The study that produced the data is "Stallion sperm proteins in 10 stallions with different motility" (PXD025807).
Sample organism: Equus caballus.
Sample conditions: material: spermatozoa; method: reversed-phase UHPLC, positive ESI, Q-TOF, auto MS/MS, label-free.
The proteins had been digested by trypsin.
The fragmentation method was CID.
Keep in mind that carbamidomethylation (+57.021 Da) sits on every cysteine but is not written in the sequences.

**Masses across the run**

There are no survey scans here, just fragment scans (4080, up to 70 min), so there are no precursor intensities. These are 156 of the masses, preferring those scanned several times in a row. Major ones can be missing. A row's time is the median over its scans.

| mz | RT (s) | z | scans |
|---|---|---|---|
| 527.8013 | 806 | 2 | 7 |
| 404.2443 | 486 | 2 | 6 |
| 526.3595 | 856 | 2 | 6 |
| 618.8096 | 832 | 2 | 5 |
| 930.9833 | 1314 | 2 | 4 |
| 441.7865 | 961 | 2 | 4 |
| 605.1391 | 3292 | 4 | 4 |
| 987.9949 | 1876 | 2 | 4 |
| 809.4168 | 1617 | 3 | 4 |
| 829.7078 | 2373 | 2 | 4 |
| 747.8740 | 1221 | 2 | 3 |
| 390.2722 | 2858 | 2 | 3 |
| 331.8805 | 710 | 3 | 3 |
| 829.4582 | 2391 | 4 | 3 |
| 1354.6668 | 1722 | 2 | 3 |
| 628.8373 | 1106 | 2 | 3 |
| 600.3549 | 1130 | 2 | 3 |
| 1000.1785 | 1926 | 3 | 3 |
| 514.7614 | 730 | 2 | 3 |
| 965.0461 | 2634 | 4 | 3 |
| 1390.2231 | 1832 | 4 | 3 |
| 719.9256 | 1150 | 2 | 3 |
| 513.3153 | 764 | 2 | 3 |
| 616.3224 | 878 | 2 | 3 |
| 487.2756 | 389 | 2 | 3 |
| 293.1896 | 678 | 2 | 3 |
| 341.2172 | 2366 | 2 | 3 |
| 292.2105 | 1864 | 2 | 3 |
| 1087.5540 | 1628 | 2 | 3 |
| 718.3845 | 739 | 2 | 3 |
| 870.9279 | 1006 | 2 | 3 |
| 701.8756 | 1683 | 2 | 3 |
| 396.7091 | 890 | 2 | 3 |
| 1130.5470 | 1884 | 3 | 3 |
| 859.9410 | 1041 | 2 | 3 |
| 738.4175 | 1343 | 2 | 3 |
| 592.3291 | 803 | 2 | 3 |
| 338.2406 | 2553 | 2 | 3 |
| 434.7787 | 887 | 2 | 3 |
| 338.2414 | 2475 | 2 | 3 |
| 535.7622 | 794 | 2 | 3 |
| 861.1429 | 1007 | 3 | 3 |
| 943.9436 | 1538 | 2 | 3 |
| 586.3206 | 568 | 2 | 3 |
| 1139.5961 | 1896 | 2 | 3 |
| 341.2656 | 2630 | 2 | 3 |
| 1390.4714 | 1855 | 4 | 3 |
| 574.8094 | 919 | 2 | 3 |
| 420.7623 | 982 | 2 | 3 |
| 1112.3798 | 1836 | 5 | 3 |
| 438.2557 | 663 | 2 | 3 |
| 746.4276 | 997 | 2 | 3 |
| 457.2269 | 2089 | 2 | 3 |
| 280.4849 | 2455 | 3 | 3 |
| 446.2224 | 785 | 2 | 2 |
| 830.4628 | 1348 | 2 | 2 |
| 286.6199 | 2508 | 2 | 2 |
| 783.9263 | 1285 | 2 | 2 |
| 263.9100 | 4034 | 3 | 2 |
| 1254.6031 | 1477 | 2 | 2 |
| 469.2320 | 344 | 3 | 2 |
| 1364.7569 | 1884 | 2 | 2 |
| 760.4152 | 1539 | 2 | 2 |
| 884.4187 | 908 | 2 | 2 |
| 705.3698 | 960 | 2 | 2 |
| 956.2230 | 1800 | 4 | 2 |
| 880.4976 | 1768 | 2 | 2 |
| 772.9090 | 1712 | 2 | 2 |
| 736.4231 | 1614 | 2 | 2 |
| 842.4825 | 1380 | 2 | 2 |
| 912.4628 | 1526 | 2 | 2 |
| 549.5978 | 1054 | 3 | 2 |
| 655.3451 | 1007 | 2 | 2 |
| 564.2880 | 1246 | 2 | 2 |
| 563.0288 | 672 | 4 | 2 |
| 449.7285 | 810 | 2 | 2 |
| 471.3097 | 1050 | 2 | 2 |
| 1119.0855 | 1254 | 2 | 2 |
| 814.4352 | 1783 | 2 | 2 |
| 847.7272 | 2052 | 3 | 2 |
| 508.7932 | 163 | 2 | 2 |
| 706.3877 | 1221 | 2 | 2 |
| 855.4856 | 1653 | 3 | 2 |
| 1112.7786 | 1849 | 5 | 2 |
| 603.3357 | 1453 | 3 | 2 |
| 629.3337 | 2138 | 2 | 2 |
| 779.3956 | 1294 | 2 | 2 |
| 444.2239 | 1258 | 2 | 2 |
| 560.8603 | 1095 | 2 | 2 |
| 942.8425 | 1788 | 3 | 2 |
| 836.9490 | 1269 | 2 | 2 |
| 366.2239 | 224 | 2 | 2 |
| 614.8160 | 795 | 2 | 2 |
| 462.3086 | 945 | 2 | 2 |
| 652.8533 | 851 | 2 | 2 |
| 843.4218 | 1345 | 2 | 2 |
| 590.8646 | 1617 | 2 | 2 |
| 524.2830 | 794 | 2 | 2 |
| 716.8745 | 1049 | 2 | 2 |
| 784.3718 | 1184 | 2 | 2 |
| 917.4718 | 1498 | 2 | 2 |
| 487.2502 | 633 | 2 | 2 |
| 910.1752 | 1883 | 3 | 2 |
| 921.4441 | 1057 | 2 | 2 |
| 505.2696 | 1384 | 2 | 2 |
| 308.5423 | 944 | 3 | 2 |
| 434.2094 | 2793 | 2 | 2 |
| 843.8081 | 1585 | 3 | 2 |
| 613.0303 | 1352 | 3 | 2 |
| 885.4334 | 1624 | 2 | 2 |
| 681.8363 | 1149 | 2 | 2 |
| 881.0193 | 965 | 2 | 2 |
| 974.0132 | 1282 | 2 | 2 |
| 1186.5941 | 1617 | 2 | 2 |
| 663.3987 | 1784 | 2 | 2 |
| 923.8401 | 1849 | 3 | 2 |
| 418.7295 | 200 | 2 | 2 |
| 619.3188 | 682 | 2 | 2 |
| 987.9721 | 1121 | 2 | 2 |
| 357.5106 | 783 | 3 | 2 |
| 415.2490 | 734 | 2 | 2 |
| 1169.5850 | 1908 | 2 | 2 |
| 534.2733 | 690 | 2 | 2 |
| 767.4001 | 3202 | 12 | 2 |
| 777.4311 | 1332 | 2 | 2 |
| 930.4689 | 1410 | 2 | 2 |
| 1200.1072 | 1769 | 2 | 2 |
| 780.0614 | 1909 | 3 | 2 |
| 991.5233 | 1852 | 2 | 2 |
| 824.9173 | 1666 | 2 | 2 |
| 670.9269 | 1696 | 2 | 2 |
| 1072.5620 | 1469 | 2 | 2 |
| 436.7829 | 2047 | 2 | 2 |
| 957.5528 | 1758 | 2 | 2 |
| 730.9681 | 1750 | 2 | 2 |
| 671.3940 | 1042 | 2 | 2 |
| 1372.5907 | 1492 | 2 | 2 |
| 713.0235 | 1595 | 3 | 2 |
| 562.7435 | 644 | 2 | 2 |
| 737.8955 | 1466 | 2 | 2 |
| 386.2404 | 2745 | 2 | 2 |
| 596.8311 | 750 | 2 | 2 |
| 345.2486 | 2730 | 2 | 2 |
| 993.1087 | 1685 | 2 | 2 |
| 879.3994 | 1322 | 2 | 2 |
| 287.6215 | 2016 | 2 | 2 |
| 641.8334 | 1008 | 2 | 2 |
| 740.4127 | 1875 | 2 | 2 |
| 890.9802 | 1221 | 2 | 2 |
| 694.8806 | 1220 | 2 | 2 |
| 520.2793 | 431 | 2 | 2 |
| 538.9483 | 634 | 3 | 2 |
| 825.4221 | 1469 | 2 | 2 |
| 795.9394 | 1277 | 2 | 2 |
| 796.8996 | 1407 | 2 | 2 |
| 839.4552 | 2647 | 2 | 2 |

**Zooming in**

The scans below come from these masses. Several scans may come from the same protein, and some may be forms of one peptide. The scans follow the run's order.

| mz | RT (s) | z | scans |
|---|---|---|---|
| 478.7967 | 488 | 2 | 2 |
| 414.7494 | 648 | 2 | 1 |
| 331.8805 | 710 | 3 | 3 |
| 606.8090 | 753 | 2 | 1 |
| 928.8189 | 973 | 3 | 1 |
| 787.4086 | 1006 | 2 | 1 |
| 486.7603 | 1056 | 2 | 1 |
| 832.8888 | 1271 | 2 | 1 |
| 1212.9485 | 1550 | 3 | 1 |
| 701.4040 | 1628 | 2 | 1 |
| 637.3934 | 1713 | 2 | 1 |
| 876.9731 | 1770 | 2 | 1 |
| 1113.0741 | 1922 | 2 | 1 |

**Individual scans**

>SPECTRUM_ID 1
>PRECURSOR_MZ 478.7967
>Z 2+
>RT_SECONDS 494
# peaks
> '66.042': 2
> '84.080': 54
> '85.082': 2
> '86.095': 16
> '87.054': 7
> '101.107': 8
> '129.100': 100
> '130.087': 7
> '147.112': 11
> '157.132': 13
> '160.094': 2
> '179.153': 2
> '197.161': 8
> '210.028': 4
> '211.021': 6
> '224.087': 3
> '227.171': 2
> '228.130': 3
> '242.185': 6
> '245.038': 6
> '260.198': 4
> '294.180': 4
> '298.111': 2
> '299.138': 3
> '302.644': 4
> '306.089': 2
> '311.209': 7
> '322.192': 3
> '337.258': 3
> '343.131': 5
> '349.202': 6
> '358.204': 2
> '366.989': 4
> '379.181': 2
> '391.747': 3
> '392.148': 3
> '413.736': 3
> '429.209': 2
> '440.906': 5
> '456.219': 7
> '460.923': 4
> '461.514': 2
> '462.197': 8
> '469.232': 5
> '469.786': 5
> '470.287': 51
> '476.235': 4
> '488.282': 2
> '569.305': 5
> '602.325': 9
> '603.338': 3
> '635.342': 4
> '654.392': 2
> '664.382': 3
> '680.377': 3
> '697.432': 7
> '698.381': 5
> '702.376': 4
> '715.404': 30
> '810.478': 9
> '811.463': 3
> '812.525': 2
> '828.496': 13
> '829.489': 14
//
Ion assignments: 84.080 [imm. K-17]; 86.095 [imm. L/I]; 87.054 [imm. N]; 101.107 [a1]; 129.100 [y1-18]; 130.087 [y1-17]; 147.112 [y1]; 242.185 [b2]; 260.198 [y2]; 337.258 [b3-18]; 349.202 [b6(2+)]; 358.204 [y6(2+)]; 456.219 [int. LNNN]; 469.786 [precursor-18(2+)]; 470.287 [precursor-17(2+)]; 488.282 [y4]; 602.325 [y5]; 680.377 [b6-17]; 698.381 [y6-17]; 715.404 [y6]; 810.478 [b7]; 811.463 [y7-17]; 828.496 [y7]
Shortlist:
* KLLNNNIK (confidence 99%)

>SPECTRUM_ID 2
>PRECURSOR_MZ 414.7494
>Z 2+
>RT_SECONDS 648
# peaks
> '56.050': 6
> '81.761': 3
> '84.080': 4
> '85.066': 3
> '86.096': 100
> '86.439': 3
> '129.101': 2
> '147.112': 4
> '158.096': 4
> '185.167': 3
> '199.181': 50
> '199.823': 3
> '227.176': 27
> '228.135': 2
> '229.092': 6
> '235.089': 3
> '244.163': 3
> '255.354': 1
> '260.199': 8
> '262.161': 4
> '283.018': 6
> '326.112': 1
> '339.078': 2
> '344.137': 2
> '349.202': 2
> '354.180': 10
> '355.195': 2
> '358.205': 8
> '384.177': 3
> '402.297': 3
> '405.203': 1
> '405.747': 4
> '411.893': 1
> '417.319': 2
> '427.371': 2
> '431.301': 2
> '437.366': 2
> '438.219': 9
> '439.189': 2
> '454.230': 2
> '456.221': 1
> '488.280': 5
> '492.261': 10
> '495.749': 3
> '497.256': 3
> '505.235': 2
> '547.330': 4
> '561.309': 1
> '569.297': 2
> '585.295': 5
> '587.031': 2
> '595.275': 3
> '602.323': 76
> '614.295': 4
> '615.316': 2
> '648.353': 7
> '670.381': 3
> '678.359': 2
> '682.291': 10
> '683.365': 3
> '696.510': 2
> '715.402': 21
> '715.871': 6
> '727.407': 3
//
Compared with scan 1, the neutral mass is about 128.09 Da lighter. Shared peaks include scan 1's y1, y2, y4, y5, y6 and y6(2+).
Ion assignments: 84.080 [imm. K-17]; 86.096 [imm. L/I]; 129.101 [y1-18]; 147.112 [y1]; 199.181 [a2]; 227.176 [b2]; 228.135 [int. LN]; 229.092 [int. NN]; 260.199 [y2]; 358.205 [y6(2+)]; 405.747 [precursor-18(2+)]; 456.221 [int. LNNN]; 488.280 [y4]; 569.297 [b5]; 585.295 [y5-17]; 602.323 [y5]; 715.402 [y6]
Shortlist:
* LLNNNIK (confidence 95%)

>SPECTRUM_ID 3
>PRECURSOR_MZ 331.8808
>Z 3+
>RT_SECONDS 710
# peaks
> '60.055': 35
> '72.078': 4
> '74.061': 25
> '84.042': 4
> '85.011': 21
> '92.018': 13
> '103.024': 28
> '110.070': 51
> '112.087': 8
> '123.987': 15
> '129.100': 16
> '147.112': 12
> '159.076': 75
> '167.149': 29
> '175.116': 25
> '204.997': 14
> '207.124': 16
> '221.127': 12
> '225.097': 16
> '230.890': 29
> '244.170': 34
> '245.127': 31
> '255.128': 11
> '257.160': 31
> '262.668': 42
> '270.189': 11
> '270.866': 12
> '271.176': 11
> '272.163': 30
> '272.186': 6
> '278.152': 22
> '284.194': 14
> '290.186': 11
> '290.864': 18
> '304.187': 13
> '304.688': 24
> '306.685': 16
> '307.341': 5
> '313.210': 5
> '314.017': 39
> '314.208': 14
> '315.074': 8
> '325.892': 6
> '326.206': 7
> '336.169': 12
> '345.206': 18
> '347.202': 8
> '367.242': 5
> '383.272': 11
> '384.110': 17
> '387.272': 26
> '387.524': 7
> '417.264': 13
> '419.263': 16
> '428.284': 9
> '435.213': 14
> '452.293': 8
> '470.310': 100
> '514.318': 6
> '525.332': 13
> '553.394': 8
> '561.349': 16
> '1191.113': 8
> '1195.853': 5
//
Ion assignments: 72.078 [imm. V]; 110.070 [imm. H]; 112.087 [imm. R-17]; 175.116 [y1]; 262.668 [y4(2+)]; 270.189 [b2]; 271.176 [y2-17]; 304.187 [b5(2+)]; 314.208 [int. LIS]; 326.206 [precursor-17(3+)]; 345.206 [b6-17(2+)]; 383.272 [b3]; 387.272 [y3]; 419.263 [y7(2+)]; 452.293 [b4-18]; 470.310 [b4]
Shortlist:
* RLISHVIR (confidence 99%)

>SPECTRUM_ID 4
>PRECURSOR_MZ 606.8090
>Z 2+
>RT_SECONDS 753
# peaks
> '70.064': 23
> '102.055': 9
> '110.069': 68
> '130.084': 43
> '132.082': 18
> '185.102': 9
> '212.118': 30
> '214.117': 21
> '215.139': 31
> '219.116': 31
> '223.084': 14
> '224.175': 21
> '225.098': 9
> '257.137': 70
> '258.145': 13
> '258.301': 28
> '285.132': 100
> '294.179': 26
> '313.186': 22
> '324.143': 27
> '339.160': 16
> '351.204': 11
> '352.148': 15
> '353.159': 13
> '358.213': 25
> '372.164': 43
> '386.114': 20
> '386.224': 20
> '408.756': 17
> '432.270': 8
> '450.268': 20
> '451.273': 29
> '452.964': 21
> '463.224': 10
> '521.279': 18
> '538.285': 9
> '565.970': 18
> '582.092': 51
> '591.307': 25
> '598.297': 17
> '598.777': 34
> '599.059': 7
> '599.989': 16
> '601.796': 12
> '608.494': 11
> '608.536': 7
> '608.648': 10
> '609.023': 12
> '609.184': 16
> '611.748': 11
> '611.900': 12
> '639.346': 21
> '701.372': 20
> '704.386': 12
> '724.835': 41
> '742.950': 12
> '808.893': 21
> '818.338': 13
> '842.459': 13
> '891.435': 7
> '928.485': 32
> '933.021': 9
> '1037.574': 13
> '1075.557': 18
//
Ion assignments: 102.055 [imm. E]; 110.069 [imm. H]; 257.137 [a2]; 285.132 [b2]; 372.164 [b3]; 538.285 [y9(2+)]; 591.307 [y5]; 598.297 [precursor-17(2+)]; 704.386 [y6]; 891.435 [b8-18]; 928.485 [y8]; 1075.557 [y9]
Shortlist:
* HFSHLSSLER (confidence 98%)

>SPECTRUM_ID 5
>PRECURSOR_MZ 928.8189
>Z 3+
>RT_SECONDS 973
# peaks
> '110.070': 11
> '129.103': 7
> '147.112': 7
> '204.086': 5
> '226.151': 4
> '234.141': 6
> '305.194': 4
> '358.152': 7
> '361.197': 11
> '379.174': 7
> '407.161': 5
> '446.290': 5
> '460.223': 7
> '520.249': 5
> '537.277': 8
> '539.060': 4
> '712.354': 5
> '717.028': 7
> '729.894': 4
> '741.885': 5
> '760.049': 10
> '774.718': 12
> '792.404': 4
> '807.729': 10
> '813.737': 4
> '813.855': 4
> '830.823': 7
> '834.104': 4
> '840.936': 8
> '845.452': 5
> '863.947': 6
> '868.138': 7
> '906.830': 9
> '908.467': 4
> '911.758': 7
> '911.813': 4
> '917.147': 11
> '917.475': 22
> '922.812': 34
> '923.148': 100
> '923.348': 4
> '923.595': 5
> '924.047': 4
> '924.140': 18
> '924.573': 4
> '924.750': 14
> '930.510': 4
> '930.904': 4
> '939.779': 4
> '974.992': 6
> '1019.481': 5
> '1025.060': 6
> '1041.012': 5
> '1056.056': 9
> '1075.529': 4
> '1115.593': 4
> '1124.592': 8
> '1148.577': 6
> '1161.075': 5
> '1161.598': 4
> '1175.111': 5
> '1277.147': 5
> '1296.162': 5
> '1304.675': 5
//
Ion assignments: 110.070 [imm. H]; 147.112 [y1]; 204.086 [b4-17(2+)]; 234.141 [y2]; 407.161 [b4-17]; 446.290 [y4]; 520.249 [b5-17]; 537.277 [b5]; 741.885 [b14-17(2+)]; 922.812 [precursor-18(3+)]; 923.148 [precursor-17(3+)]; 974.992 [y18(2+)]; 1075.529 [b20-17(2+)]; 1115.593 [y21-18(2+)]; 1124.592 [y21(2+)]; 1161.075 [b22-18(2+)]
Shortlist:
* QGTHITVVSHSRPVGHCLEAATVLSK (confidence 60%)

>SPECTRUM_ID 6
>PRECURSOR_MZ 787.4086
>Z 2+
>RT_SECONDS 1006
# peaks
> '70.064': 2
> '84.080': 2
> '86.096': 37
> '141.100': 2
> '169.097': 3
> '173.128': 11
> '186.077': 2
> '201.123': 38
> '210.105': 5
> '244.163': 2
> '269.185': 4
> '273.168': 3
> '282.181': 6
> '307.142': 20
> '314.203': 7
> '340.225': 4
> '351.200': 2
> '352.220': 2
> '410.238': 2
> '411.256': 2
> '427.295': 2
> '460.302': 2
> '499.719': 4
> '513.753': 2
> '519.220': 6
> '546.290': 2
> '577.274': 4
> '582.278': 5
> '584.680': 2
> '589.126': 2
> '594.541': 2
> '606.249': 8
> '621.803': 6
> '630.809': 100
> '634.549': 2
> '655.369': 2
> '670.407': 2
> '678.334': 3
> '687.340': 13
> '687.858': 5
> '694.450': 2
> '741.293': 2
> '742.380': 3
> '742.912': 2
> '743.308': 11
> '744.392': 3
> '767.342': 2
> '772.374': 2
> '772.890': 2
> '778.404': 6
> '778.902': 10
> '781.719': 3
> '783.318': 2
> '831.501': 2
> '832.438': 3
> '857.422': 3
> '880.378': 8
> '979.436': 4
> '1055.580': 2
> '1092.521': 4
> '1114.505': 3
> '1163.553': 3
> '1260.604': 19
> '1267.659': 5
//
Ion assignments: 70.064 [imm. P]; 84.080 [imm. K-17]; 86.096 [imm. L/I]; 141.100 [int. PA-28]; 169.097 [int. PA]; 173.128 [a2]; 201.123 [b2]; 282.181 [int. IPA]; 307.142 [y2]; 314.203 [b3]; 411.256 [b4]; 519.220 [y4]; 582.278 [y10(2+)]; 606.249 [y5]; 621.803 [y11-18(2+)]; 630.809 [y11(2+)]; 678.334 [y12-18(2+)]; 687.340 [y12(2+)]; 694.450 [b7]; 743.308 [y6]; 778.404 [precursor-18(2+)]; 778.902 [precursor-17(2+)]; 831.501 [b8]; 880.378 [y7]; 979.436 [y8]; 1055.580 [b10]; 1092.521 [y9]; 1163.553 [y10]; 1260.604 [y11]; 1267.659 [b12]
Shortlist:
* SIIPAIVHHSPDCK (confidence 99%)

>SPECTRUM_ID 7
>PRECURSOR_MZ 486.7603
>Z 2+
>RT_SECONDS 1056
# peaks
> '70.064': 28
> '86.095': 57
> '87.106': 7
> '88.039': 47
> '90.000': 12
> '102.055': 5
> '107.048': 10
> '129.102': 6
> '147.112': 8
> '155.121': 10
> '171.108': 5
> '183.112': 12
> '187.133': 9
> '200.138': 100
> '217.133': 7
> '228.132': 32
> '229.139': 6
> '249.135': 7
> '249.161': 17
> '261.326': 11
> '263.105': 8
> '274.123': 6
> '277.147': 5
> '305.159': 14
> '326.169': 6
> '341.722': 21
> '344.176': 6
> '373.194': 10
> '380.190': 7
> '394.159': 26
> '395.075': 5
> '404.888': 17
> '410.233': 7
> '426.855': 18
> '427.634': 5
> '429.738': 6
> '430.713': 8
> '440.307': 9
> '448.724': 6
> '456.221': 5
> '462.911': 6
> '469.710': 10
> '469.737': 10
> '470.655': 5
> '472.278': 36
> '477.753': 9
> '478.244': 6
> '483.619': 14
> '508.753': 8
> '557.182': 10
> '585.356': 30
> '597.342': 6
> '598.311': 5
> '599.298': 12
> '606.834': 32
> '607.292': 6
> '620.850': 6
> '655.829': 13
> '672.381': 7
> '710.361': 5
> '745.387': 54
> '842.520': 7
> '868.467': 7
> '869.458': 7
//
Ion assignments: 70.064 [imm. P]; 86.095 [imm. L/I]; 102.055 [imm. E]; 129.102 [y1-18]; 147.112 [y1]; 200.138 [a2]; 228.132 [b2]; 326.169 [int. PVE]; 373.194 [y6(2+)]; 429.738 [y7(2+)]; 472.278 [y4]; 477.753 [precursor-18(2+)]; 478.244 [precursor-17(2+)]; 585.356 [y5]; 745.387 [y6]
Shortlist:
* NLCLPVEK (confidence 99%)

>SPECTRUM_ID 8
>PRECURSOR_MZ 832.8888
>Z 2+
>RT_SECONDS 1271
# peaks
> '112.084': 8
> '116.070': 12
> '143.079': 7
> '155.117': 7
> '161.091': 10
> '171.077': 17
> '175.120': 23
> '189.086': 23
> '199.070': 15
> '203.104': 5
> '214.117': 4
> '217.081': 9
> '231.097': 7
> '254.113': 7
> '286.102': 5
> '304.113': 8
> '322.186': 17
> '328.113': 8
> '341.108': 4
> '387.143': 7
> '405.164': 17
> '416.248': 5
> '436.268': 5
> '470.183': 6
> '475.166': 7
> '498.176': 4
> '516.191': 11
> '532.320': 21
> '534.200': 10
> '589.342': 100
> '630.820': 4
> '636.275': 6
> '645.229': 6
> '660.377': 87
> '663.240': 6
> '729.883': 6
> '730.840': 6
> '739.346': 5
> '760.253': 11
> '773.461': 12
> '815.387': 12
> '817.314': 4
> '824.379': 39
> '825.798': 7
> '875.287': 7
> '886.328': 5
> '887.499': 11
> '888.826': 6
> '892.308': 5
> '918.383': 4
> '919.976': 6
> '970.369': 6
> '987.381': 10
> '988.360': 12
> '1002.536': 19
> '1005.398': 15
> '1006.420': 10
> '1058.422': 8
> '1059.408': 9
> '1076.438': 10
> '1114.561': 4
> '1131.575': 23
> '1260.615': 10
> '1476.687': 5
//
Ion assignments: 161.091 [a2]; 171.077 [b2-18]; 175.120 [y1]; 189.086 [b2]; 199.070 [int. TD-18]; 217.081 [int. TD]; 231.097 [int. TE]; 286.102 [b3-18]; 304.113 [b3]; 322.186 [y2]; 387.143 [b4-18]; 405.164 [b4]; 475.166 [int. DTEE]; 516.191 [b5-18]; 532.320 [y4]; 534.200 [b5]; 589.342 [y5]; 630.820 [y11(2+)]; 645.229 [b6-18]; 660.377 [y6]; 663.240 [b6]; 760.253 [b7-18]; 773.461 [y7]; 824.379 [precursor-17(2+)]; 875.287 [b8-17]; 887.499 [y8]; 892.308 [b8]; 987.381 [b9-18]; 988.360 [b9-17]; 1002.536 [y9]; 1005.398 [b9]; 1058.422 [b10-18]; 1059.408 [b10-17]; 1076.438 [b10]; 1114.561 [y10-17]; 1131.575 [y10]; 1260.615 [y11]; 1476.687 [y13]
Shortlist:
* STDTEEDNIAGPLFR (confidence 99%)

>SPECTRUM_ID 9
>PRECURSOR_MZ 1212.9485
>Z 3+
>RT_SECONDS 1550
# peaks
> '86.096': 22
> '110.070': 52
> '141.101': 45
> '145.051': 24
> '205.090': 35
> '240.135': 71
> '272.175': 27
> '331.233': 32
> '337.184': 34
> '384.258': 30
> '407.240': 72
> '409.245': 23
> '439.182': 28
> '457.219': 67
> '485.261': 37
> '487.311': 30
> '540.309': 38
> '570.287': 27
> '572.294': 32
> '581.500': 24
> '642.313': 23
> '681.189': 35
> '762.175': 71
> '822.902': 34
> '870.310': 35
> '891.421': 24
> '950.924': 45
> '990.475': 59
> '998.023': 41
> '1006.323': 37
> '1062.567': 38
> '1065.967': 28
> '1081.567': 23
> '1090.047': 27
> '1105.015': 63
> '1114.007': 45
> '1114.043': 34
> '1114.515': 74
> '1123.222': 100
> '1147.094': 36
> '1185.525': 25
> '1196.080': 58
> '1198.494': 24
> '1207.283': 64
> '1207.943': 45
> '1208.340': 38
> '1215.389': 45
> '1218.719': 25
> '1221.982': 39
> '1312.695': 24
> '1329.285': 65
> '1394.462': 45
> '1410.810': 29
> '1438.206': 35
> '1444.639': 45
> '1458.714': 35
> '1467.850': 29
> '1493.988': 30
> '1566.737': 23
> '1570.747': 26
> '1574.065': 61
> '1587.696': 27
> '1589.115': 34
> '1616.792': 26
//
Ion assignments: 86.096 [imm. L/I]; 110.070 [imm. H]; 331.233 [y3]; 407.240 [b4]; 487.311 [y5]; 822.902 [b15(2+)]; 891.421 [b16(2+)]; 1081.567 [y22-17(2+)]; 1090.047 [y22(2+)]; 1105.015 [b21-18(2+)]; 1114.007 [b21(2+)]; 1114.515 [b21(2+) M+1]; 1123.222 [y32(3+)]; 1207.283 [precursor-17(3+)]; 1410.810 [y14]; 1458.714 [b13]; 1566.737 [b30-18(2+)]
Shortlist:
* LGVHPTSCHGWIIGEHGDSSVPLWSGVNVAGVALK (confidence 60%)

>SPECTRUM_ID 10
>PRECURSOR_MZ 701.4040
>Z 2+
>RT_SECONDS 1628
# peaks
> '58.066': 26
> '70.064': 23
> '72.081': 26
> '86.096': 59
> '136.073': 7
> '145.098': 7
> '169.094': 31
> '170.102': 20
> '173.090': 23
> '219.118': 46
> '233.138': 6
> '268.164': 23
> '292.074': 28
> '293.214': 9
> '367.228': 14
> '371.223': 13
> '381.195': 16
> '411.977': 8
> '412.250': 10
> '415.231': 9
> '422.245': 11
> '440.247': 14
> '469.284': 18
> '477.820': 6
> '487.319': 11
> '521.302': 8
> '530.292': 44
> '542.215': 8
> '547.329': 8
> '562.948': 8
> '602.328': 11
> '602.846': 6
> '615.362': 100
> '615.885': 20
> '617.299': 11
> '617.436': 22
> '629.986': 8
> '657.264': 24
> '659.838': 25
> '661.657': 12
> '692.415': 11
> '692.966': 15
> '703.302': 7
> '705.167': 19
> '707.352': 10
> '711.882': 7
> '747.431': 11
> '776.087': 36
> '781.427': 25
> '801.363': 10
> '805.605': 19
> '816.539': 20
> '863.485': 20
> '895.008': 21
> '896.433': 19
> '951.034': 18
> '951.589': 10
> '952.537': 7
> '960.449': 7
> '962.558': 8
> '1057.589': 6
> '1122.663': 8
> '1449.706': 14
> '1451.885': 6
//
Ion assignments: 70.064 [imm. P]; 72.081 [imm. V]; 86.096 [imm. L/I]; 136.073 [imm. Y]; 145.098 [a2]; 173.090 [b2]; 268.164 [int. PAV]; 367.228 [int. PAVV]; 412.250 [a5]; 440.247 [b5]; 521.302 [b6-18]; 530.292 [int. PAVVY]; 615.362 [y11(2+)]; 863.485 [y7]; 962.558 [y8]; 1057.589 [b10]
Shortlist:
* TAPAVVYIEILGR (confidence 90%)

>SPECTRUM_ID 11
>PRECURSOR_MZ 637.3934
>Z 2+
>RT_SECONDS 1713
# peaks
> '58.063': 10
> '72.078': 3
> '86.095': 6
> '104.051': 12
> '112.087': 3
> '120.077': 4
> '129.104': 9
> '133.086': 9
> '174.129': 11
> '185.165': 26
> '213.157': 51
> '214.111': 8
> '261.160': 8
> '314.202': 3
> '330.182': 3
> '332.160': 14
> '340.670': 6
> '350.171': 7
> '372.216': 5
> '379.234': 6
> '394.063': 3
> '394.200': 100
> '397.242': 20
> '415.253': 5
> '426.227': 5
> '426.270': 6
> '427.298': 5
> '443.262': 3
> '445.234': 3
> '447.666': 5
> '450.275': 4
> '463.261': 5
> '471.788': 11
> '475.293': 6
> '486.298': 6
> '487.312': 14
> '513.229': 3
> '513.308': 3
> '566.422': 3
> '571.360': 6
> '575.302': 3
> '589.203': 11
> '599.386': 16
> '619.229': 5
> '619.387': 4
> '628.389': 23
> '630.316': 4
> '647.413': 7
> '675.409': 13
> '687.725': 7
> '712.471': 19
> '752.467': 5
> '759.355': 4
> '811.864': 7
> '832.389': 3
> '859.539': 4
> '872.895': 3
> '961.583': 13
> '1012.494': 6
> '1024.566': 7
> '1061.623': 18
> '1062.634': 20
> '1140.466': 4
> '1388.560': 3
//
Ion assignments: 72.078 [imm. V]; 86.095 [imm. L/I]; 112.087 [imm. R-17]; 120.077 [imm. F]; 185.165 [a2]; 213.157 [b2]; 314.202 [b3]; 332.160 [int. TTF-18]; 350.171 [int. TTF]; 372.216 [y3-17]; 397.242 [b4-18]; 415.253 [b4]; 471.788 [y8-18(2+)]; 486.298 [y4]; 599.386 [y5]; 628.389 [precursor-18(2+)]; 647.413 [a6]; 675.409 [b6]; 712.471 [y6]; 859.539 [y7]; 1061.623 [y9]; 1062.634 [y9 M+1]
Shortlist:
* VITTFLLPLTR (confidence 99%)

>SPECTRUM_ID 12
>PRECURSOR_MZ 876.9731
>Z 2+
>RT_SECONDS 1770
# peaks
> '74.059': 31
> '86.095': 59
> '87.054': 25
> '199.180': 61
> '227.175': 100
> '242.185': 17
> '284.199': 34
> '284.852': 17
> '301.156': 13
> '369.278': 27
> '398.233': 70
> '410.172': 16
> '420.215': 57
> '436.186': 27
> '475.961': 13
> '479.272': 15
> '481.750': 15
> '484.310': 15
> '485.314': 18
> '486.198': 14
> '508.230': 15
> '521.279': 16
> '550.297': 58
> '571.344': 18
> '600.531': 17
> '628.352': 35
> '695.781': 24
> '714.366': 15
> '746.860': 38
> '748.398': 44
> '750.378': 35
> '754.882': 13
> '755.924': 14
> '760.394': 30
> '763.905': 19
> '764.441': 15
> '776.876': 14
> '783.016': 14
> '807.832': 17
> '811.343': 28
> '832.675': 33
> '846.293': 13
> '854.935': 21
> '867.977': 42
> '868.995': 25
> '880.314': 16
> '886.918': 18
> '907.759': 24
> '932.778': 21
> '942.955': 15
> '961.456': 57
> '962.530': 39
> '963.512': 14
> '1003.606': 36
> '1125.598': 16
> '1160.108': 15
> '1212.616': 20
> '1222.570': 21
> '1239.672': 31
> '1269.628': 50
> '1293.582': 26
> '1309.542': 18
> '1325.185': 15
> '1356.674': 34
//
Ion assignments: 86.095 [imm. L/I]; 199.180 [a2]; 227.175 [b2]; 284.199 [b3]; 484.310 [b5]; 550.297 [y4]; 750.378 [y6]; 754.882 [y14-18(2+)]; 763.905 [y14(2+)]; 867.977 [precursor-18(2+)]; 962.530 [y8]; 1125.598 [y9]; 1212.616 [y10]; 1269.628 [y11]; 1356.674 [y12]
Shortlist:
* ILGLSGSYLVAEVEFR (confidence 99%)

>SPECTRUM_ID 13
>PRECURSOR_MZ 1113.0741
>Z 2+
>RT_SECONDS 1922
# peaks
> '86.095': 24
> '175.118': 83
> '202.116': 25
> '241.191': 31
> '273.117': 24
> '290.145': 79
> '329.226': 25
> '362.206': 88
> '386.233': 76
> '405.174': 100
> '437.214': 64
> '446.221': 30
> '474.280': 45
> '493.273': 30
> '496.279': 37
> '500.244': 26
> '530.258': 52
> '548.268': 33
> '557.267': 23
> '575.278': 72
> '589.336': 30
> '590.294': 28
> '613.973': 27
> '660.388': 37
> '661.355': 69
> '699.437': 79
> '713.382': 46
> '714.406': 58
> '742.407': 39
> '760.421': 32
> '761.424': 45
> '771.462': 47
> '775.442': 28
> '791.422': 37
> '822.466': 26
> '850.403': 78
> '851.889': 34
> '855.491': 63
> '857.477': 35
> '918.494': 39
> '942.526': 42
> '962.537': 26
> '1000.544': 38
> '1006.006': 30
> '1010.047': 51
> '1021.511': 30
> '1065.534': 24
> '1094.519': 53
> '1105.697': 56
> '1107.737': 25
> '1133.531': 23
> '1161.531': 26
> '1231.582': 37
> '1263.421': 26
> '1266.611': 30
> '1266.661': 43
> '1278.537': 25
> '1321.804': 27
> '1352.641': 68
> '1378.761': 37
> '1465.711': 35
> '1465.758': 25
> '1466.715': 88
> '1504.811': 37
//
Ion assignments: 86.095 [imm. L/I]; 175.118 [y1]; 273.117 [y2-17]; 290.145 [y2]; 362.206 [b3]; 405.174 [y3]; 500.244 [y4-18]; 530.258 [b5-18]; 548.268 [b5]; 557.267 [y5-18]; 575.278 [y5]; 661.355 [b6]; 742.407 [b7-18]; 760.421 [b7]; 850.403 [y7]; 855.491 [b8-18]; 942.526 [b9-18]; 1006.006 [y19(2+)]; 1352.641 [y13]; 1465.711 [y14]; 1504.811 [b15-18]
Shortlist:
* TLFGEIVLSGGSTLFQGLDDR (confidence 99%)

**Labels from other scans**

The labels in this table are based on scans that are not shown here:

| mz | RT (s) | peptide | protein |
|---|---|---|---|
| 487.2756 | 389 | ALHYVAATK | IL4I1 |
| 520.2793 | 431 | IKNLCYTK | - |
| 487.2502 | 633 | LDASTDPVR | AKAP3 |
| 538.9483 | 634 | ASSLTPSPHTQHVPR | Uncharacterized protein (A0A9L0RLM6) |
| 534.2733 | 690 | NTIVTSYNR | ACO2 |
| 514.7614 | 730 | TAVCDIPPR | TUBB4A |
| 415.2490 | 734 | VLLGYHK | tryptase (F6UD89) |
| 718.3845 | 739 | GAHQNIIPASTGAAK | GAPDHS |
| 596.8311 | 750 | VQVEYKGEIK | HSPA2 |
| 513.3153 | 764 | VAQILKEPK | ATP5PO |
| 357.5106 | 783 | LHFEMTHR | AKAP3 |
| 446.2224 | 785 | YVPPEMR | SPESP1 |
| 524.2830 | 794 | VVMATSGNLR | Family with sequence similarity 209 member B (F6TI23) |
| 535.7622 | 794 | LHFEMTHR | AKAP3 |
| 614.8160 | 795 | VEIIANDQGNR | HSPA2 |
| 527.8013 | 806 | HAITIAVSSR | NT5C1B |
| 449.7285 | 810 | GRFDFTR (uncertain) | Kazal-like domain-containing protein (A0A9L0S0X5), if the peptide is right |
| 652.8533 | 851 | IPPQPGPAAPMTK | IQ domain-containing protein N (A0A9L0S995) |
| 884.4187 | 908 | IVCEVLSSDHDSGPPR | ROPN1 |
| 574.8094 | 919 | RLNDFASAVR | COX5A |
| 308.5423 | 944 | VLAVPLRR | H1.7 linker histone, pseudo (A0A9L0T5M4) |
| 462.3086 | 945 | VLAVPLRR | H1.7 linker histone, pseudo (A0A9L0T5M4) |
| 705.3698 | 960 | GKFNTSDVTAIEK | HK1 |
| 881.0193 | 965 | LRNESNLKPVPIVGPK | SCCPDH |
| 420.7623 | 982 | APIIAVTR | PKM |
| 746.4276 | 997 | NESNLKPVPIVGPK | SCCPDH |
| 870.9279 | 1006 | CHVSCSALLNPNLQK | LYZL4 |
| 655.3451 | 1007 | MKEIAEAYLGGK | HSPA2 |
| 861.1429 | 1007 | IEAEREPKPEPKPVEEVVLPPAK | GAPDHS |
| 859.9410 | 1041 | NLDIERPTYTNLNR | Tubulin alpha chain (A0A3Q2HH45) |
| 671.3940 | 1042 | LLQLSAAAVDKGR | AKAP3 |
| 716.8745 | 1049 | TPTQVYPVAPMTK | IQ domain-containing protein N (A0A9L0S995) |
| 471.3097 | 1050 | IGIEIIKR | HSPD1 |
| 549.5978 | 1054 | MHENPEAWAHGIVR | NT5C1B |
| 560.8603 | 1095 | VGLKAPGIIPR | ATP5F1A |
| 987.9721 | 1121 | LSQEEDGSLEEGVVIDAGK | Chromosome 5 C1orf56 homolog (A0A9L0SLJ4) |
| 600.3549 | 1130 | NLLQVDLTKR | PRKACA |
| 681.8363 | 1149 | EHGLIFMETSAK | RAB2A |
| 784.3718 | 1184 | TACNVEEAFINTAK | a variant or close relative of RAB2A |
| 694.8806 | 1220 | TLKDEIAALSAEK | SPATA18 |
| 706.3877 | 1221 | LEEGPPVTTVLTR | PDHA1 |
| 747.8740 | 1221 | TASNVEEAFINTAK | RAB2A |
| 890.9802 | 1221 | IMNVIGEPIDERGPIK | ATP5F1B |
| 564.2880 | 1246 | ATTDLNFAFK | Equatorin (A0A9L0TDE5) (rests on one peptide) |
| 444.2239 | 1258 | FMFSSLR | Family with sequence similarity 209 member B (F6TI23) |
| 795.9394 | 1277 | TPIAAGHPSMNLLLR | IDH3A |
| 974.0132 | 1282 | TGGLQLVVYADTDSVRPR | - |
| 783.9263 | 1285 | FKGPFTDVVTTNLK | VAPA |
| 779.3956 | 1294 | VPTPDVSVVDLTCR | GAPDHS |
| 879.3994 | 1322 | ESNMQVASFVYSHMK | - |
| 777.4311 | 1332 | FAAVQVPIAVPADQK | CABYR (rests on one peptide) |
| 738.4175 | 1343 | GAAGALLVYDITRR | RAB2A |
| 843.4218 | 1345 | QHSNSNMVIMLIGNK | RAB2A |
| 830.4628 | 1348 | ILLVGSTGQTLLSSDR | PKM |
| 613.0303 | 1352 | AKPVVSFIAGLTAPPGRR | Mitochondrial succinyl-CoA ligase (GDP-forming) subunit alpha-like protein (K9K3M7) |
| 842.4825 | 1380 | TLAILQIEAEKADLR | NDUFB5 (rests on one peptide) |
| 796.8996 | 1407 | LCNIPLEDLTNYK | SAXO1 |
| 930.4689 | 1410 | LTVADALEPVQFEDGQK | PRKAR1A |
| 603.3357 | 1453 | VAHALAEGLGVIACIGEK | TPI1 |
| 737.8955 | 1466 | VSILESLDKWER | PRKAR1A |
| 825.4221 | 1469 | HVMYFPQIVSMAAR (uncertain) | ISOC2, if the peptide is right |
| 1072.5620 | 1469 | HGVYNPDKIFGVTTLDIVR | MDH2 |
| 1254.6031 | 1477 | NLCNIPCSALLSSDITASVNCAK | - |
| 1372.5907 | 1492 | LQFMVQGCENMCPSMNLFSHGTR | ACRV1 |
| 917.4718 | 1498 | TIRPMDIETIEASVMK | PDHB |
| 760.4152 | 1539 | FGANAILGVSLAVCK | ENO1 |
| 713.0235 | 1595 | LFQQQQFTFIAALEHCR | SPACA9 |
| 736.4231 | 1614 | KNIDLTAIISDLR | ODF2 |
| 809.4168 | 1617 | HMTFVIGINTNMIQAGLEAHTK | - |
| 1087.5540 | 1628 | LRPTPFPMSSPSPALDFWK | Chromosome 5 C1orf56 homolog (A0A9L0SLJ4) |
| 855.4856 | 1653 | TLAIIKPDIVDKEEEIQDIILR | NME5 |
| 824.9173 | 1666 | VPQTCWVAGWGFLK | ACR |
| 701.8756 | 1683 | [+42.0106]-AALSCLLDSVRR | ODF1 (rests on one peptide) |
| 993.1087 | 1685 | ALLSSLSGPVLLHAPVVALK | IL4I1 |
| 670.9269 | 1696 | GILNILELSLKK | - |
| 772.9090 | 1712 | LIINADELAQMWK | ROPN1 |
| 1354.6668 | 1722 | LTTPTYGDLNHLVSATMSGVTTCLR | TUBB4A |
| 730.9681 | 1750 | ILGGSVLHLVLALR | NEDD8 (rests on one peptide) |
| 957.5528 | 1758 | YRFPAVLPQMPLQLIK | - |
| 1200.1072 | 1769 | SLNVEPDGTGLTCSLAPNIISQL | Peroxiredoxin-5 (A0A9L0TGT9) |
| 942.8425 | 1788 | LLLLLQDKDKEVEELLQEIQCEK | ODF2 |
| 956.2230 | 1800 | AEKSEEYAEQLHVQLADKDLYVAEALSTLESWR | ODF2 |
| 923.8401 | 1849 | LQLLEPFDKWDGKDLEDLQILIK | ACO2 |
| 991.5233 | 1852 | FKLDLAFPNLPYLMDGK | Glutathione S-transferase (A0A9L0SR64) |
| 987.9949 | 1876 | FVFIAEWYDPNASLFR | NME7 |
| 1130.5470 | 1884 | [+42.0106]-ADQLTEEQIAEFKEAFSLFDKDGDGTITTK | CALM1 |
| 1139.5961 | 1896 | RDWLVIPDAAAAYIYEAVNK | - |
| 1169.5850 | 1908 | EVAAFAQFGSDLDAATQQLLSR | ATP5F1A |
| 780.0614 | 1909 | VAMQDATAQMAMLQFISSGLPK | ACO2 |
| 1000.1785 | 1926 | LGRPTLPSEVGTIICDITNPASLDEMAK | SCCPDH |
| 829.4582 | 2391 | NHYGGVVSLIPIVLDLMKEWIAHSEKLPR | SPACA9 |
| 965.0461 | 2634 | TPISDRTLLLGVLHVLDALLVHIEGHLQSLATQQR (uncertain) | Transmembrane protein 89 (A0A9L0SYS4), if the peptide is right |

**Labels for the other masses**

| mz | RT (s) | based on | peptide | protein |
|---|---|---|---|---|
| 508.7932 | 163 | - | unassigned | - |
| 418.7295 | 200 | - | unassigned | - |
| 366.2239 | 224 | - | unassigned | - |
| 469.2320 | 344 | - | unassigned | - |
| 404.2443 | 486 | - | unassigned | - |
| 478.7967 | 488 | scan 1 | KLLNNNIK | SPESP1 |
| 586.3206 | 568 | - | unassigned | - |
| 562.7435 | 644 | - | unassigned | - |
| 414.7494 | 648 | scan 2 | LLNNNIK | SPESP1 |
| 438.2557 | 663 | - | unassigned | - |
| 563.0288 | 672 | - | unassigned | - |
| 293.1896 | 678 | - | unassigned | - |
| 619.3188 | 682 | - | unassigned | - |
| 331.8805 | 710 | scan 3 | RLISHVIR | LRRC37A/B like protein 1 C-terminal domain-containing protein (A0A9L0T5T2) |
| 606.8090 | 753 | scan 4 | HFSHLSSLER | DPY19L2 |
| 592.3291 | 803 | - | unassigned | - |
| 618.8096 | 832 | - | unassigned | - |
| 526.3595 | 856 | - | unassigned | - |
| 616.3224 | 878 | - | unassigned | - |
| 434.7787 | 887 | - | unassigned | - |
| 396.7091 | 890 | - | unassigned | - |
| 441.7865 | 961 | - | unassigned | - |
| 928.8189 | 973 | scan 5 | QGTHITVVSHSRPVGHCLEAATVLSK (uncertain) | PDHB, if the peptide is right |
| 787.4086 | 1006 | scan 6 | SIIPAIVHHSPDCK | LDHC |
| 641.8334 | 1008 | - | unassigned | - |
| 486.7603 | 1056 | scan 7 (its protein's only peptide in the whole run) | NLCLPVEK | ROPN1L (rests on one peptide) |
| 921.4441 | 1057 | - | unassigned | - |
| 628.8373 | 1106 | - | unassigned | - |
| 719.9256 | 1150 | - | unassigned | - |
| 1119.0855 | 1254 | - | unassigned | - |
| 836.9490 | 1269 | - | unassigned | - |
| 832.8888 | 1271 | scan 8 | STDTEEDNIAGPLFR | CABYR |
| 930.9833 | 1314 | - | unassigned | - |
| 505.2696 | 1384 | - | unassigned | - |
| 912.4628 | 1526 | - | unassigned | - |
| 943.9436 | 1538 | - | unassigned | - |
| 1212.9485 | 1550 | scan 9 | LGVHPTSCHGWIIGEHGDSSVPLWSGVNVAGVALK (uncertain) | LDHC, if the peptide is right |
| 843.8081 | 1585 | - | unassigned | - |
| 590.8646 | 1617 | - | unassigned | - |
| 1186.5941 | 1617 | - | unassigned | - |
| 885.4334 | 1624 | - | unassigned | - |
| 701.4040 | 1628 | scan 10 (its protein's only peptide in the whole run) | TAPAVVYIEILGR | HTRA2 (rests on one peptide) |
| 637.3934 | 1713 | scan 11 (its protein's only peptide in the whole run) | VITTFLLPLTR | EFCAB6 (rests on one peptide) |
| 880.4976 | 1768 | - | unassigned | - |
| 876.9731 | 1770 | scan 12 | ILGLSGSYLVAEVEFR | RSPH6A |
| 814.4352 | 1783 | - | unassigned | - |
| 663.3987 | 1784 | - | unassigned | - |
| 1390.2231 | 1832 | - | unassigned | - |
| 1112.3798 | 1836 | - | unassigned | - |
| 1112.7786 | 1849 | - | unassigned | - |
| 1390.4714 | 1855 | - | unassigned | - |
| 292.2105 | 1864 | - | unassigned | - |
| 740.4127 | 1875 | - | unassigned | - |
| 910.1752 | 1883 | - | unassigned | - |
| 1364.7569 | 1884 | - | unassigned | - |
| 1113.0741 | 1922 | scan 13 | TLFGEIVLSGGSTLFQGLDDR | ACTRT2 |
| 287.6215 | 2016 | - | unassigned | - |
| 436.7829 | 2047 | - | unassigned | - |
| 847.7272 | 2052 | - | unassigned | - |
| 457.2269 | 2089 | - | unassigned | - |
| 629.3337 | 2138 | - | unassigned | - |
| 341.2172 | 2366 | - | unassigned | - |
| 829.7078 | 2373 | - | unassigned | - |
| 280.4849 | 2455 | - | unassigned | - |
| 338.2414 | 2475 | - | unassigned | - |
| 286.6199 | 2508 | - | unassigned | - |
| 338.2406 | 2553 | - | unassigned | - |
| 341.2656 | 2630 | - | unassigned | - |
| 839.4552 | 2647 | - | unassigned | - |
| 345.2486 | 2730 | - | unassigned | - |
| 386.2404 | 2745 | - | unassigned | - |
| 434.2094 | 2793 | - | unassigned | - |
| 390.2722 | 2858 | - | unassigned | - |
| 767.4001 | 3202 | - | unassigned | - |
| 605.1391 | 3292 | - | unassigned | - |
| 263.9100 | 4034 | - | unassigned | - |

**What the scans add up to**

- Scans 1 and 2: 2 peptides of Sperm equatorial segment protein 1 (SPESP1, A0A3Q2HFA8). These scans cover residues 340-347 of its 355 residues.